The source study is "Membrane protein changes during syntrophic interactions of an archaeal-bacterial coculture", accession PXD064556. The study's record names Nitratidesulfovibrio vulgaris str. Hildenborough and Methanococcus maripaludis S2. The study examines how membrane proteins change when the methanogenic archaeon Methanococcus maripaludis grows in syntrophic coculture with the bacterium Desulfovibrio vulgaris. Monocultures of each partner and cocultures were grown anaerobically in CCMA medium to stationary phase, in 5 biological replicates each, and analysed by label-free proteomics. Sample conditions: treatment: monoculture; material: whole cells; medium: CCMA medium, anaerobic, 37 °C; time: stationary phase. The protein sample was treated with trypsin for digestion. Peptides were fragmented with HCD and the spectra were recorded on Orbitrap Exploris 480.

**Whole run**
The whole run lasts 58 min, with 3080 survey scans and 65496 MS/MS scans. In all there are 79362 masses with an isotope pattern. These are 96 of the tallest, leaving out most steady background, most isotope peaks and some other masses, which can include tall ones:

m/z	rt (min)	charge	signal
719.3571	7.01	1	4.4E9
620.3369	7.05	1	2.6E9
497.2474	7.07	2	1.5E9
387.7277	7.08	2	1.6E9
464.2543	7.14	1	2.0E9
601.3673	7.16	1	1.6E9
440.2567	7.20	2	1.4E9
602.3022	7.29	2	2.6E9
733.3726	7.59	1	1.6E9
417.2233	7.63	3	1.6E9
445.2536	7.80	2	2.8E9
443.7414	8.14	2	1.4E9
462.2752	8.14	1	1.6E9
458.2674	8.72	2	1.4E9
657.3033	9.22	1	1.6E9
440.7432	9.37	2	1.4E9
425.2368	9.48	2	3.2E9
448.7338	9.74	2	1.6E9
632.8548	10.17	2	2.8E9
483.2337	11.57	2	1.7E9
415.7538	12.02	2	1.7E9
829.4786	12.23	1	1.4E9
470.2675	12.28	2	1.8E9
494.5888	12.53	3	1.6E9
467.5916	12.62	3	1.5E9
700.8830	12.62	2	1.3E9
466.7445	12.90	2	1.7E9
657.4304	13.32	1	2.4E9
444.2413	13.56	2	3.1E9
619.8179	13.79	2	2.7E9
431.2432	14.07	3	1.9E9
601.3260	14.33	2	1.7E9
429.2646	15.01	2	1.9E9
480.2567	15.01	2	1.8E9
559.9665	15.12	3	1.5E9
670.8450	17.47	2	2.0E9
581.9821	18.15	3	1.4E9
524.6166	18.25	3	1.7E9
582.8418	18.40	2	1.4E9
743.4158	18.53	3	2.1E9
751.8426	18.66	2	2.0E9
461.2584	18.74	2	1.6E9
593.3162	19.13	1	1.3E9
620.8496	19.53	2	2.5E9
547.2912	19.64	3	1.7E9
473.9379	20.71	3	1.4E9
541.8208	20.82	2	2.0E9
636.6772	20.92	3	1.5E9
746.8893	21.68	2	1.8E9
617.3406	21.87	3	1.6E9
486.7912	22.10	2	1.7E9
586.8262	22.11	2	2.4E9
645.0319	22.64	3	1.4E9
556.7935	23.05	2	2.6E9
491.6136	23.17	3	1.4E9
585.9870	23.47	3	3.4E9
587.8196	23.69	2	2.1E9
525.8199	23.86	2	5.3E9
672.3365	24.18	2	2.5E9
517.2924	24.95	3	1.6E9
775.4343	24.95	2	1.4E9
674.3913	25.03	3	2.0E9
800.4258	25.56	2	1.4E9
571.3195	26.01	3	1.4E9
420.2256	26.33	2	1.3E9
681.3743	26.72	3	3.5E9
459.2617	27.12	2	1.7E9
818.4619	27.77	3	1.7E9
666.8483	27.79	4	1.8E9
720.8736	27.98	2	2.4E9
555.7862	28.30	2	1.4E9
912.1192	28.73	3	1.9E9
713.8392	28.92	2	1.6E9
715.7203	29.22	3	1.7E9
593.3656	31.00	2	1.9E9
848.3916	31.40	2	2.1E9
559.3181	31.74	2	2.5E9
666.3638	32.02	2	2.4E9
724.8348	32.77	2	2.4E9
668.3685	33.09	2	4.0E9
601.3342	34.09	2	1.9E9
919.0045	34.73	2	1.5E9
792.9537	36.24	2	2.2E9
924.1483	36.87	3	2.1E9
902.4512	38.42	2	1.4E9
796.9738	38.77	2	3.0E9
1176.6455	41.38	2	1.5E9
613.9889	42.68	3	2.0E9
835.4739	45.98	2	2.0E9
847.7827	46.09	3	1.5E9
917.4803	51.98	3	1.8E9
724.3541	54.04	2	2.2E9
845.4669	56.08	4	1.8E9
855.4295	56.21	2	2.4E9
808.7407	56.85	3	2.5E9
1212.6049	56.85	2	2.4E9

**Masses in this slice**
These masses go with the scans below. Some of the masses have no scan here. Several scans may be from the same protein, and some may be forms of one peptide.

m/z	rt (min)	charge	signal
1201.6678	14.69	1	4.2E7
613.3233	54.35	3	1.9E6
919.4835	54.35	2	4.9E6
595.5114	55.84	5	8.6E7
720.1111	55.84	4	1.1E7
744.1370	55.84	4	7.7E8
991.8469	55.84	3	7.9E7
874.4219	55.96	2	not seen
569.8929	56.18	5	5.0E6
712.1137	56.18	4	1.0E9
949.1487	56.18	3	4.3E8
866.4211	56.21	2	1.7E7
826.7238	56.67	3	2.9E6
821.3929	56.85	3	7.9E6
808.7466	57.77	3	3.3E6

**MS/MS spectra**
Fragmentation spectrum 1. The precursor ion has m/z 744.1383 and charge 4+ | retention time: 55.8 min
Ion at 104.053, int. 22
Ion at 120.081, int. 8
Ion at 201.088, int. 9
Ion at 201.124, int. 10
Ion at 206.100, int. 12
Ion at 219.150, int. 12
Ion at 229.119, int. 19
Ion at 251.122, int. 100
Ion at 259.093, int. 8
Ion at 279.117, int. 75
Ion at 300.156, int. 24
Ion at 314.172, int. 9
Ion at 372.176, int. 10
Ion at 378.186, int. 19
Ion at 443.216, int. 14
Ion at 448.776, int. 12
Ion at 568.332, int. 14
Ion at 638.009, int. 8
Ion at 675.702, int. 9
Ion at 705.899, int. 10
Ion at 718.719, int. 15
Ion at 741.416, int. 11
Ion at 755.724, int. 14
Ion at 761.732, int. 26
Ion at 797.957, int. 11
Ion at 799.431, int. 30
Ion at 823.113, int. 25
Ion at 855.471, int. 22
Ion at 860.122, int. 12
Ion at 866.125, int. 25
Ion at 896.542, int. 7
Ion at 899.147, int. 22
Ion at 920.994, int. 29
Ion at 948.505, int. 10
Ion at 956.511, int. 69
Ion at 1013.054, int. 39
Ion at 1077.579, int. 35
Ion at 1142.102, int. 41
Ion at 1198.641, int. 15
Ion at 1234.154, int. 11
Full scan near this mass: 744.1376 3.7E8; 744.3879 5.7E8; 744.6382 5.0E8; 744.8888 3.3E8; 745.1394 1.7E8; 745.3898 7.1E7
Candidates: {"MFVEALEEIAMDIAKEAADLSKHAGRK": "confident, 99%"}
Source protein: Archaeal histone A (HMmA, Q6M085)
Peak annotations:
immonium M: 104.053
immonium F: 120.081
internal EA: 201.088
internal LS: 201.124
internal VE: 229.119
a2: 251.122
internal EE: 259.093
b2: 279.117
internal VEA: 300.156
internal EAL: 314.172
internal LEE: 372.176
b3: 378.186
internal EALE: 443.216
y8(2+): 448.776
y5: 568.332
y18(3+): 638.009
y19(3+): 675.702
y13(2+): 705.899
y20(3+): 718.719
y14(2+): 741.416
y21(3+): 761.732
y15(2+): 797.957
y22(3+): 799.431
y23(3+): 823.113
y16(2+): 855.471
y24(3+): 866.125
y8: 896.542
y25(3+): 899.147
y17(2+): 920.994
y18(2+): 956.511
y19(2+): 1013.054
y20(2+): 1077.579
y21(2+): 1142.102
y22(2+): 1198.641
y23(2+): 1234.154

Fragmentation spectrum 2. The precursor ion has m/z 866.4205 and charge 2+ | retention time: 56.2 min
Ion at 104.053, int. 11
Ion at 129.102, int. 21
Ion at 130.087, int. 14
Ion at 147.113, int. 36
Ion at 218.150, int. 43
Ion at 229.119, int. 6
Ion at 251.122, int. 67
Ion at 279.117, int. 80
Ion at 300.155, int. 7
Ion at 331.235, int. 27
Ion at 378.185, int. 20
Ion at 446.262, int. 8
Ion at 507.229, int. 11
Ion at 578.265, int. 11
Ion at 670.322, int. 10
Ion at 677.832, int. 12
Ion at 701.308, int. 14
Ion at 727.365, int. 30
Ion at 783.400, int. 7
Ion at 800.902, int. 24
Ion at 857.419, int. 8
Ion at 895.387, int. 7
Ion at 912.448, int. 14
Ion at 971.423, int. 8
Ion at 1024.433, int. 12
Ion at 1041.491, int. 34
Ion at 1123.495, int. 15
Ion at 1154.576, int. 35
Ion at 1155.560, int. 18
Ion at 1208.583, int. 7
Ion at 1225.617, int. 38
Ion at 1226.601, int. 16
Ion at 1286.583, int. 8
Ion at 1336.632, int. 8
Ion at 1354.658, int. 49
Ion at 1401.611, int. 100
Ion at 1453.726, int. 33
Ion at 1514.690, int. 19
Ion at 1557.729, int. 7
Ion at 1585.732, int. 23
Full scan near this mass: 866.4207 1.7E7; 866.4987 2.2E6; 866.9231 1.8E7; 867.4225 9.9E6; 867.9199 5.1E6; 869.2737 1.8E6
Candidates: {"MFVEALEEIAMDIAK plus a sodium ion in place of a proton (+21.982 Da), site not determined": "fairly confident, 90%"}
Source protein: Archaeal histone A (HMmA, Q6M085)
Peak annotations:
immonium M: 104.053
y1-H2O: 129.102
y1-NH3: 130.087
y1: 147.113
y2: 218.150
internal VE: 229.119
a2: 251.122
b2: 279.117
internal VEA: 300.155
y3: 331.235
b3: 378.185
y4: 446.262
b4: 507.229
b5: 578.265
y12(2+): 677.832
y13(2+): 727.365
y14(2+): 800.902
prec-H2O(2+): 857.419
y8: 912.448
b8: 971.423
y9: 1041.491
y10: 1154.576
y11-NH3: 1208.583
y11: 1225.617
b11: 1286.583
y12: 1354.658
b12: 1401.611
y13: 1453.726
b13: 1514.690
a14: 1557.729
b14: 1585.732

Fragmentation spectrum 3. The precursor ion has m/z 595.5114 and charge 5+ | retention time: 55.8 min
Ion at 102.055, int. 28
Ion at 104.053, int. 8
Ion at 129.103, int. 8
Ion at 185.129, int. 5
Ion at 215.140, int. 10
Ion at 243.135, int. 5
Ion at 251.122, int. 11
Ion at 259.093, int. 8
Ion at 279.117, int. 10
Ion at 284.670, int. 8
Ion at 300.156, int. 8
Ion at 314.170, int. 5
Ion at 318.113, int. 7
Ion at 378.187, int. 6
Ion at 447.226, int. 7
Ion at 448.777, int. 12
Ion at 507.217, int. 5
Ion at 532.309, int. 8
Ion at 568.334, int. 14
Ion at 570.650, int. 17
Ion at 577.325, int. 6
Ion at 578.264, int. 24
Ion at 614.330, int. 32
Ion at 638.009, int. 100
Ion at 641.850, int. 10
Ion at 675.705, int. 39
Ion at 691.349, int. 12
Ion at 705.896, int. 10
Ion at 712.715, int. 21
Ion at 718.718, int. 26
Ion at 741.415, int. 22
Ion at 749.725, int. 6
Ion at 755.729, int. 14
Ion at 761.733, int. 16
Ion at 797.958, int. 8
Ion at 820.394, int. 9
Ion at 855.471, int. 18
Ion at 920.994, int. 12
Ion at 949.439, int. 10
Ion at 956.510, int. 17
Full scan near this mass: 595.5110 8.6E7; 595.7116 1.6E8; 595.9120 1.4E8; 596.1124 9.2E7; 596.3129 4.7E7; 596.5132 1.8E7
Same neutral mass as scan 1, in a different charge state and at about the same time. Shared peaks include that scan's y15(2+), y16(2+), y17(2+), y18(2+), y18(3+), y19(3+), y20(3+) and y21(3+).
Candidates: {"MFVEALEEIAMDIAKEAADLSKHAGRK": "confident, 99%"}
Source protein: Archaeal histone A (HMmA, Q6M085)
Peak annotations:
immonium E: 102.055
immonium M: 104.053
y1-H2O: 129.103
internal AL: 185.129
internal LE-CO: 215.140
internal LE: 243.135
a2: 251.122
internal EE: 259.093
b2: 279.117
y5(2+): 284.670
internal VEA: 300.156
internal EAL: 314.170
internal AMD: 318.113
b3: 378.187
internal FVEA: 447.226
y8(2+): 448.777
y15(3+): 532.309
y5: 568.334
y16(3+): 570.650
y11(2+): 577.325
b5: 578.264
y17(3+): 614.330
y18(3+): 638.009
y12(2+): 641.850
y19(3+): 675.705
b6: 691.349
y13(2+): 705.896
y20(3+): 718.718
y14(2+): 741.415
y21(3+): 761.733
y15(2+): 797.958
b7: 820.394
y16(2+): 855.471
y17(2+): 920.994
b8: 949.439
y18(2+): 956.510

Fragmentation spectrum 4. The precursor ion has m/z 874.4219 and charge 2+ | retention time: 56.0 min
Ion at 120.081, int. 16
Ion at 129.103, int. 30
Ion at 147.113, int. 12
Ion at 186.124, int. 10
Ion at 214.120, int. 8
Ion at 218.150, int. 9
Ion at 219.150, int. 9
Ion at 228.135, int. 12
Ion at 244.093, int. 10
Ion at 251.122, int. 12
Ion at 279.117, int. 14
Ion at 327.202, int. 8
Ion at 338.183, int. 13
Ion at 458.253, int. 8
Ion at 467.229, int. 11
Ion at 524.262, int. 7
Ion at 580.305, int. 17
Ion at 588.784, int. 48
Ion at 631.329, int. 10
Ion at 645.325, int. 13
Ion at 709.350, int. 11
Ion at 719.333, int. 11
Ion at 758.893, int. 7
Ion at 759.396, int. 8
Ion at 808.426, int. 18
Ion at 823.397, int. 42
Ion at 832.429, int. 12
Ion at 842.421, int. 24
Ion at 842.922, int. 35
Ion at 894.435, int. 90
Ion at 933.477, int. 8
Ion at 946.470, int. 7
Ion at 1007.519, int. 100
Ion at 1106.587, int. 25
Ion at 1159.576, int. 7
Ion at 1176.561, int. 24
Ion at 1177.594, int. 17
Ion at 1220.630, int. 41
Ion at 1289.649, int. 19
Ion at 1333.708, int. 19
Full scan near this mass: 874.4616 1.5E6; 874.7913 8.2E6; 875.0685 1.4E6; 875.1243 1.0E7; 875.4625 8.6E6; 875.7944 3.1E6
Candidates: no peptide assigned

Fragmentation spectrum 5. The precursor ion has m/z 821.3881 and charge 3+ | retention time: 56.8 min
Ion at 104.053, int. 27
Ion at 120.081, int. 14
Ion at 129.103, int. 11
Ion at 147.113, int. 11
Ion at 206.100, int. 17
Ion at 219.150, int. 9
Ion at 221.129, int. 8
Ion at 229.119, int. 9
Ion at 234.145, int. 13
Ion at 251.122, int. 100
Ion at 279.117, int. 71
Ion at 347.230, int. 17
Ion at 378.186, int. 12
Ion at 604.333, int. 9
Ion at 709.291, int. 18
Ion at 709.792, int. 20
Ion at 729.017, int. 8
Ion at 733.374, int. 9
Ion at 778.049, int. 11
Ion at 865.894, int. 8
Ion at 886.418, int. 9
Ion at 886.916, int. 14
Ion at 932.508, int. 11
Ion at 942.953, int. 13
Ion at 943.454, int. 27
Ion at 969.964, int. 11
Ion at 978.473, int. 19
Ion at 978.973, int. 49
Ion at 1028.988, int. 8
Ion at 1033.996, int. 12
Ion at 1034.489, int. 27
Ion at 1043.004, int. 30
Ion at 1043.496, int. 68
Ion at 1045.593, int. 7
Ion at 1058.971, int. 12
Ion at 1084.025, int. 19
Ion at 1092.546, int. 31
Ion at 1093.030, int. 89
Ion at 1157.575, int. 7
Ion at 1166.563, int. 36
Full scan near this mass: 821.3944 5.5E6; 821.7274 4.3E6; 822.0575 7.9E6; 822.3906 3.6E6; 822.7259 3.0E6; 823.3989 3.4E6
Compared with scan 1, the neutral mass is about 511.38 Da lighter. The peaks in common include scan 1's b2 and b3. Shifted by that mass, divided by the ion's charge: scan 1's y21(2+) to 886.418 (y16(2+) here), y22(2+) to 942.953 (y17(2+) here), y23(2+) to 978.473 (y18(2+) here).
Candidates: {"MFVEALEEIAMDIAKEAADLSK, carrying a calcium ion in place of two protons (+37.947 Da) at an undetermined site": "fairly confident, 90%"}
Source protein: Archaeal histone A (HMmA, Q6M085)
Peak annotations:
immonium M: 104.053
immonium F: 120.081
y1-H2O: 129.103
y1: 147.113
internal VE: 229.119
y2: 234.145
a2: 251.122
b2: 279.117
y3: 347.230
b3: 378.186
y6: 604.333
y7: 733.374
y16(2+): 886.418
y16(2+) isotope: 886.916
y9: 932.508
y17(2+): 942.953
y17(2+) isotope: 943.454
y18-NH3(2+): 969.964
y18(2+): 978.473
y19-H2O(2+): 1033.996
y19-NH3(2+): 1034.489
y19(2+): 1043.004
y10: 1045.593
y20-NH3(2+): 1084.025

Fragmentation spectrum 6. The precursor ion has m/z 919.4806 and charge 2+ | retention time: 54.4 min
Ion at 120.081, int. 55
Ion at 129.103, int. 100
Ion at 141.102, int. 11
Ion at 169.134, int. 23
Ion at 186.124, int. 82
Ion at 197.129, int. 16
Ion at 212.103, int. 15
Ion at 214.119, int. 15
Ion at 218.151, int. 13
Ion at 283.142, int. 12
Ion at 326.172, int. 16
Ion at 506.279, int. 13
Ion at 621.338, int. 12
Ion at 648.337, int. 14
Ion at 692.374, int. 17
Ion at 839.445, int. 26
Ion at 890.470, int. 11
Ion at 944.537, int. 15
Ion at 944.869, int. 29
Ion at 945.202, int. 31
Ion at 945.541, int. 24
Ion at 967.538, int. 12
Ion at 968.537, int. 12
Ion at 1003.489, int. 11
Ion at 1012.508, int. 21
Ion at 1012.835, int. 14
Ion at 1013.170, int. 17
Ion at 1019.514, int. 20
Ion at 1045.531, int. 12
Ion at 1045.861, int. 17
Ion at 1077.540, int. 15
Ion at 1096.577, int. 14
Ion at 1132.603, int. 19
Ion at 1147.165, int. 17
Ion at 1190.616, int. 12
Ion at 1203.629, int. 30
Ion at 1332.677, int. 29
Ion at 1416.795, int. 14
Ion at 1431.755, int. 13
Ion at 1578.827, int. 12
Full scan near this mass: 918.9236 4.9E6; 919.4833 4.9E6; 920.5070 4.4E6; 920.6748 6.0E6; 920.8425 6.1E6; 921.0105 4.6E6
Candidates: {"KMFVEALEEIAMDIAK": "confident, 99%"}
Source protein: Archaeal histone A (HMmA, Q6M085)
Peak annotations:
immonium F: 120.081
y1-H2O: 129.103
y2: 218.151
b4: 506.279
y6: 648.337
y8: 890.470
y9: 1019.514
b9: 1077.540
y10: 1132.603
b10: 1190.616
y11: 1203.629
y12: 1332.677
y13: 1431.755
y14: 1578.827

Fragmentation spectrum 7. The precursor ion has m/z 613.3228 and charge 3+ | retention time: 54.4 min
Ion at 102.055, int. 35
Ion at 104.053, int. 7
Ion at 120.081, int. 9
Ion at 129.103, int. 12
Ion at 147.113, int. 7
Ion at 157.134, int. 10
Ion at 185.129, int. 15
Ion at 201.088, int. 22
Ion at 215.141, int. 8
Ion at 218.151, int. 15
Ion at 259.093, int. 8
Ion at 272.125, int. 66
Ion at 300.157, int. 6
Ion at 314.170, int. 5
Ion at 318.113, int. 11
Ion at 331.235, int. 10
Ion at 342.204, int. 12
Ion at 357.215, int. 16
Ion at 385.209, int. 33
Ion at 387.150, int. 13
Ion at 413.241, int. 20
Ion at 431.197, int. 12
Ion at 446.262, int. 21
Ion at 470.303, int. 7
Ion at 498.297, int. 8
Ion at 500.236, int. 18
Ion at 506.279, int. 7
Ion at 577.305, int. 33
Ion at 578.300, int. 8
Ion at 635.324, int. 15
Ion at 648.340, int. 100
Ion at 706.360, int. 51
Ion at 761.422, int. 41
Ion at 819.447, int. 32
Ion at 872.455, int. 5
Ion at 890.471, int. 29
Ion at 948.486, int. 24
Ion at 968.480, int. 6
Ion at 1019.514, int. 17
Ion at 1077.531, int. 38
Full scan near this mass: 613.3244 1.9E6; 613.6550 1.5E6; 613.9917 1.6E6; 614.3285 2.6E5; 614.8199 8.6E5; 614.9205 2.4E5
Same neutral mass as scan 6, at another charge and at about the same time. The peaks in common include that scan's b4, b9, y2, y6, y8 and y9.
Candidates: {"KMFVEALEEIAMDIAK": "confident, 99%"}
Source protein: Archaeal histone A (HMmA, Q6M085)
Peak annotations:
immonium E: 102.055
immonium M: 104.053
immonium F: 120.081
y1-H2O: 129.103
y1: 147.113
internal AL-CO: 157.134
internal AL: 185.129
internal EA: 201.088
y2: 218.151
internal EE: 259.093
internal VEA: 300.157
internal EAL: 314.170
internal AMD: 318.113
y3: 331.235
internal VEAL: 413.241
internal IAMD: 431.197
y4: 446.262
b4: 506.279
y5: 577.305
b5: 635.324
y6: 648.340
b6: 706.360
y7: 761.422
b7: 819.447
y8-H2O: 872.455
y8: 890.471
b8: 948.486
y9: 1019.514
b9: 1077.531

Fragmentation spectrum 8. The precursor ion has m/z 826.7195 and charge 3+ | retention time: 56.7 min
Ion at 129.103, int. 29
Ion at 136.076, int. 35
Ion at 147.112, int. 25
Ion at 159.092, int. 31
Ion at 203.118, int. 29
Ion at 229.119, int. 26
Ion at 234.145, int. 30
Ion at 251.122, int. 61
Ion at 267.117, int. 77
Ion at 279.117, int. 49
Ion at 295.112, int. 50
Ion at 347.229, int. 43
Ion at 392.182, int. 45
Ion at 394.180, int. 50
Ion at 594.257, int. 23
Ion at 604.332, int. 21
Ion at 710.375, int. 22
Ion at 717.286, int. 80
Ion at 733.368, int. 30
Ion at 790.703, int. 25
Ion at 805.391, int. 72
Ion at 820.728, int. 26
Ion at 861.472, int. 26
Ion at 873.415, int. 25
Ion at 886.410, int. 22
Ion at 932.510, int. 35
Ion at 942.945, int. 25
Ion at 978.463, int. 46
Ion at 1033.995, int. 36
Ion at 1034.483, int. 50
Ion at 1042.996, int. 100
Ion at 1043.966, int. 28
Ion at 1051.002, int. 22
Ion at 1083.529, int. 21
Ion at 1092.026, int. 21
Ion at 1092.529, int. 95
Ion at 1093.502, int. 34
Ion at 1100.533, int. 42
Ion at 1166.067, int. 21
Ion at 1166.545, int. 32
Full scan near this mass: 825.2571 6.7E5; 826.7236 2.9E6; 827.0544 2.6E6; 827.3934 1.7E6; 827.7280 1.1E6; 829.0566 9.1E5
Against scan 5, the neutral mass is about 15.99 Da heavier. The peaks in common include that scan's y3, y6, y7, y9, y16(2+), y17(2+), y18(2+) and y19(2+). Moved by the same mass: scan 5's b2 to 295.112, b3 to 394.180.
Candidates: {"M(+15.99)FVEALEEIAMDIAKEAADLSK + a calcium ion in place of two protons (+37.947 Da) (site open)": "fairly confident, 90%"}
Source protein: Archaeal histone A (HMmA, Q6M085)
Peak annotations:
y1-H2O: 129.103
y1: 147.112
internal VE: 229.119
y2: 234.145
a2: 267.117
b2: 295.112
y3: 347.229
b3: 394.180
b5: 594.257
y6: 604.332
y7: 733.368
prec-CH4SO(3+): 805.391
prec-H2O(3+): 820.728
y8: 861.472
y16(2+): 886.410
y9: 932.510
y17(2+): 942.945
y18(2+): 978.463
y19-H2O(2+): 1033.995
y19-NH3(2+): 1034.483
y19(2+): 1042.996
y20-H2O(2+): 1083.529
y20(2+): 1092.529
y21(2+): 1166.067
b21(2+): 1166.545

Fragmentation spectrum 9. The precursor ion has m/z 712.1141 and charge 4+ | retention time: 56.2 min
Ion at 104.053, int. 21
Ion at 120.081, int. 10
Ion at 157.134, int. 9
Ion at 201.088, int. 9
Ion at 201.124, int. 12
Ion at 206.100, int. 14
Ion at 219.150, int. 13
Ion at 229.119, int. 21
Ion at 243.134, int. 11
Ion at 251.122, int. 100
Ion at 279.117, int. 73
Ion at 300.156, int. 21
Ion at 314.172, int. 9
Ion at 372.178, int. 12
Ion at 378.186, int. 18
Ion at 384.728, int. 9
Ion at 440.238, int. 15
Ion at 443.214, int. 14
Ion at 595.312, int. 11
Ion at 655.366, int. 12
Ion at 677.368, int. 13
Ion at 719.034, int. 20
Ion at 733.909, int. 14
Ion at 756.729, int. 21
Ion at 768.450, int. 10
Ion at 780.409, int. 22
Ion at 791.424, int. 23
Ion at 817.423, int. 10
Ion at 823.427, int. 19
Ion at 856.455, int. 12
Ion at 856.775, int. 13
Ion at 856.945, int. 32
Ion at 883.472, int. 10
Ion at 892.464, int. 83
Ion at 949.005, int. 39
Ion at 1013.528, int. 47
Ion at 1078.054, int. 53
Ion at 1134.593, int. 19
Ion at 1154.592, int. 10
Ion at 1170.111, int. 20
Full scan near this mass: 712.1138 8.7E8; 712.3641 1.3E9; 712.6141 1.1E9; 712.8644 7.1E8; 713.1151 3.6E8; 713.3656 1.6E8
Relative to scan 3, this peptide measures about 128.09 Da lighter. The peaks in common include scan 3's b2 and b3. Shifted by that mass, divided by the ion's charge: that scan's y5 to 440.238 (y4 here), y8(2+) to 384.728 (y7(2+) here), y14(2+) to 677.368 (y13(2+) here), y15(2+) to 733.909 (y14(2+) here), y16(2+) to 791.424 (y15(2+) here).
Candidates: {"MFVEALEEIAMDIAKEAADLSKHAGR": "confident, 99%"}
Source protein: Archaeal histone A (HMmA, Q6M085)
Peak annotations:
immonium M: 104.053
immonium F: 120.081
internal EA: 201.088
internal LS: 201.124
internal VE: 229.119
internal LE: 243.134
a2: 251.122
b2: 279.117
internal VEA: 300.156
internal EAL: 314.172
internal LEE: 372.178
b3: 378.186
y7(2+): 384.728
y4: 440.238
internal EALE: 443.214
y17(3+): 595.312
y6: 655.366
y13(2+): 677.368
y20(3+): 719.034
y14(2+): 733.909
y21(3+): 756.729
y7: 768.450
y22(3+): 780.409
y15(2+): 791.424
y23(3+): 823.427
y16(2+): 856.945
y8: 883.472
y17(2+): 892.464
y18(2+): 949.005
y19(2+): 1013.528
y20(2+): 1078.054
y21(2+): 1134.593
y11: 1154.592
y22(2+): 1170.111

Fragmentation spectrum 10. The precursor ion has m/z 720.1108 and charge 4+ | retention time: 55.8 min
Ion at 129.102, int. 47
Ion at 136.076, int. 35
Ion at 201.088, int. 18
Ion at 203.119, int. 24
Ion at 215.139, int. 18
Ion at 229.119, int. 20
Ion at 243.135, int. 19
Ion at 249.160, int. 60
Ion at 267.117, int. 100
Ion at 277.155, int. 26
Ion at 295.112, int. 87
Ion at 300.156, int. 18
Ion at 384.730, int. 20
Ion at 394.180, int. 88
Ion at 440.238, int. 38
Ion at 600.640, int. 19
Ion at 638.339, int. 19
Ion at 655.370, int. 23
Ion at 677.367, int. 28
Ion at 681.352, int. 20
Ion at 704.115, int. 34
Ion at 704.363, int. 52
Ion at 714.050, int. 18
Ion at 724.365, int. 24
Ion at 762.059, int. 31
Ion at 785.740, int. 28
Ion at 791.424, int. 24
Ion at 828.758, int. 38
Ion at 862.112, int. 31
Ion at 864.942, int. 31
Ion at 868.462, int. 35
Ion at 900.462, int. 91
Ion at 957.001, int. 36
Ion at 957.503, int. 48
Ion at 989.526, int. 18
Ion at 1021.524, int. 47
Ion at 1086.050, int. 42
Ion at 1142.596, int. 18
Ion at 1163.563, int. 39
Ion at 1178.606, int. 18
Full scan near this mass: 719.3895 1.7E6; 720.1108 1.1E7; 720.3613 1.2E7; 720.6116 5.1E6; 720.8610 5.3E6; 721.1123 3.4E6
Compared with scan 9, this peptide measures about 31.99 Da heavier. Shared peaks include that scan's y4, y6, y7(2+), y13(2+) and y15(2+).
Candidates: {"M(+15.99)FVEALEEIAM(+15.99)DIAKEAADLSKHAGR": "confident, 99%"}
Source protein: Archaeal histone A (HMmA, Q6M085)
Peak annotations:
internal EA: 201.088
internal LE-CO: 215.139
internal VE: 229.119
internal LE: 243.135
a2: 267.117
b2: 295.112
internal VEA: 300.156
y7(2+): 384.730
b3: 394.180
y4: 440.238
y17(3+): 600.640
y18(3+): 638.339
y6: 655.370
y13(2+): 677.367
y19(3+): 681.352
prec-CH4SO(4+): 704.115
prec-CH4SO(4+) isotope: 704.363
y20(3+): 724.365
y21(3+): 762.059
y22(3+): 785.740
y15(2+): 791.424
y23(3+): 828.758
y16(2+): 864.942
y17-CH4SO(2+): 868.462
y17(2+): 900.462
y18(2+): 957.001
y18(2+) isotope: 957.503
y19-CH4SO(2+): 989.526
y19(2+): 1021.524
y20(2+): 1086.050
y21(2+): 1142.596

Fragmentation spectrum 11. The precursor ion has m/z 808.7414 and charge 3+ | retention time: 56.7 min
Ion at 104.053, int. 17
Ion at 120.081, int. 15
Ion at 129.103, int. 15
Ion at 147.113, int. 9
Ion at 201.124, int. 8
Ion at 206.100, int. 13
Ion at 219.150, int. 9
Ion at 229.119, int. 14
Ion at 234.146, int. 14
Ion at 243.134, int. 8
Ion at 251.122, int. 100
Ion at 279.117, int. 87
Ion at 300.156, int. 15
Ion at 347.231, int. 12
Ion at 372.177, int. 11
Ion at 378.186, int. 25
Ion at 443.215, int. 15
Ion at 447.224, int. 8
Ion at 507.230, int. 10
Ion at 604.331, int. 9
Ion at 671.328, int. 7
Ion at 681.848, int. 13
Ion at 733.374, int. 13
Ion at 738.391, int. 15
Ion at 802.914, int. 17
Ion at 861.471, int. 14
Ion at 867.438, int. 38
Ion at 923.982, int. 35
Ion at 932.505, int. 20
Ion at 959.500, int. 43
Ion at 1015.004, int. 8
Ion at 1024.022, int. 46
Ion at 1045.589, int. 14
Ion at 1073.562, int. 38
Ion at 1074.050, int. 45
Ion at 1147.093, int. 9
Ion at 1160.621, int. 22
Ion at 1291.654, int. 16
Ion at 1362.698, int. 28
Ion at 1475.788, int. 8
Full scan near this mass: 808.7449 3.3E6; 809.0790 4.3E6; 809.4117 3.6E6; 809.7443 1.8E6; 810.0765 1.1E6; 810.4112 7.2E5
Against scan 5, this peptide measures about 37.94 Da lighter. Recurring here: scan 5's b3, y1, y2, y3, y6, y7, y9 and y10. Shifted by that mass, divided by the ion's charge: that scan's y16(2+) to 867.438, y17(2+) to 923.982, y18(2+) to 959.500, y19(2+) to 1024.022.
Candidates: {"MFVEALEEIAMDIAKEAADLSK": "confident, 99%"}
Source protein: Archaeal histone A (HMmA, Q6M085)
Peak annotations:
immonium M: 104.053
immonium F: 120.081
y1-H2O: 129.103
y1: 147.113
internal LS: 201.124
internal VE: 229.119
y2: 234.146
internal LE: 243.134
a2: 251.122
b2: 279.117
internal VEA: 300.156
y3: 347.231
internal LEE: 372.177
b3: 378.186
internal EALE: 443.215
internal FVEA: 447.224
b4: 507.230
y6: 604.331
y13(2+): 681.848
y7: 733.374
y14(2+): 738.391
y15(2+): 802.914
y8: 861.471
y16(2+): 867.438
y17(2+): 923.982
y9: 932.505
y18(2+): 959.500
y19-H2O(2+): 1015.004
y19(2+): 1024.022
y10: 1045.589
y20(2+): 1073.562
y21(2+): 1147.093
y11: 1160.621
y12: 1291.654
y13: 1362.698
y14: 1475.788

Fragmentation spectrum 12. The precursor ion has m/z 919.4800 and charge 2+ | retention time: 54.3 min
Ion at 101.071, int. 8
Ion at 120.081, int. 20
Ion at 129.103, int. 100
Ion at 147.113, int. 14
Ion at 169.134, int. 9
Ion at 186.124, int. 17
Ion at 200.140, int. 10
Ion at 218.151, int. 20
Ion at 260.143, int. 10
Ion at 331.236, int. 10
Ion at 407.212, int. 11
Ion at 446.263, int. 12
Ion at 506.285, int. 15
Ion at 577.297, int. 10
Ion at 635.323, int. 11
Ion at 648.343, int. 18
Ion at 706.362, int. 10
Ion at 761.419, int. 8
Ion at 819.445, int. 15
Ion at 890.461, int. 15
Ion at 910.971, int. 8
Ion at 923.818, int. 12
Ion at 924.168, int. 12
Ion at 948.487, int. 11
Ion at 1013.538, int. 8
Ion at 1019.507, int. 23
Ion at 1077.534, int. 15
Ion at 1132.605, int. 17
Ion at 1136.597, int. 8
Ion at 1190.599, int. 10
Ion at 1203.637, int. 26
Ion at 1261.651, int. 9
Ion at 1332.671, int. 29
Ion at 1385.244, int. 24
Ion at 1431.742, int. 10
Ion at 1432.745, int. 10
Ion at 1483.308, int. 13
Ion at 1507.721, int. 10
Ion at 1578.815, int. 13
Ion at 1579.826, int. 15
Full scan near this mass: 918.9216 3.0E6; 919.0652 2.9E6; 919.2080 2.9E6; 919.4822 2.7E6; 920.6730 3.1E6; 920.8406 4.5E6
Same neutral mass as scan 7, at another charge and at about the same time. Recurring here: that scan's y2, y3, y4, y5, y6, y7, y8 and y9.
Candidates: {"KMFVEALEEIAMDIAK": "confident, 99%"}
Source protein: Archaeal histone A (HMmA, Q6M085)
Peak annotations:
immonium F: 120.081
y1-H2O: 129.103
y1: 147.113
y2-H2O: 200.140
y2: 218.151
b2: 260.143
y3: 331.236
b3: 407.212
y4: 446.263
b4: 506.285
y5: 577.297
b5: 635.323
y6: 648.343
b6: 706.362
y7: 761.419
b7: 819.445
y8: 890.461
prec-NH3(2+): 910.971
b8: 948.487
y9: 1019.507
b9: 1077.534
y10: 1132.605
b10: 1190.599
y11: 1203.637
b11: 1261.651
y12: 1332.671
y13: 1431.742
y13 isotope: 1432.745
b13: 1507.721
y14: 1578.815
y14 isotope: 1579.826

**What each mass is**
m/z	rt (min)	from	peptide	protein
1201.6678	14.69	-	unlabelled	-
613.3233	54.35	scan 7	KMFVEALEEIAMDIAK	HMmA
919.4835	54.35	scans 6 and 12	KMFVEALEEIAMDIAK	HMmA
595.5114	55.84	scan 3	MFVEALEEIAMDIAKEAADLSKHAGRK	HMmA
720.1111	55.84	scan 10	M(+15.99)FVEALEEIAM(+15.99)DIAKEAADLSKHAGR	HMmA
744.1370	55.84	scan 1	MFVEALEEIAMDIAKEAADLSKHAGRK	HMmA
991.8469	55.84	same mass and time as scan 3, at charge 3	MFVEALEEIAMDIAKEAADLSKHAGRK	HMmA
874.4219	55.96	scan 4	unlabelled	-
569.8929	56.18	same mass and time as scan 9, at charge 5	MFVEALEEIAMDIAKEAADLSKHAGR	HMmA
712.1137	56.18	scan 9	MFVEALEEIAMDIAKEAADLSKHAGR	HMmA
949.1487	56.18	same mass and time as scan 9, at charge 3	MFVEALEEIAMDIAKEAADLSKHAGR	HMmA
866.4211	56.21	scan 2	MFVEALEEIAMDIAK and a sodium ion in place of a proton (+21.982 Da), position not fixed by the fragments	HMmA
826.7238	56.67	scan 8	M(+15.99)FVEALEEIAMDIAKEAADLSK with a calcium ion in place of two protons (+37.947 Da) (unlocalised)	HMmA
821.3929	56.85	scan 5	MFVEALEEIAMDIAKEAADLSK, carrying a calcium ion in place of two protons (+37.947 Da) at an undetermined site	HMmA
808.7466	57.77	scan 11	MFVEALEEIAMDIAKEAADLSK	HMmA

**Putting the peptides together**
- Scans 1, 2, 3, 5, 6, 7, 8, 9, 10, 11 and 12: 5 peptides of Archaeal histone A (HMmA, Q6M085). These scans cover residues 27-54 of its 67 residues.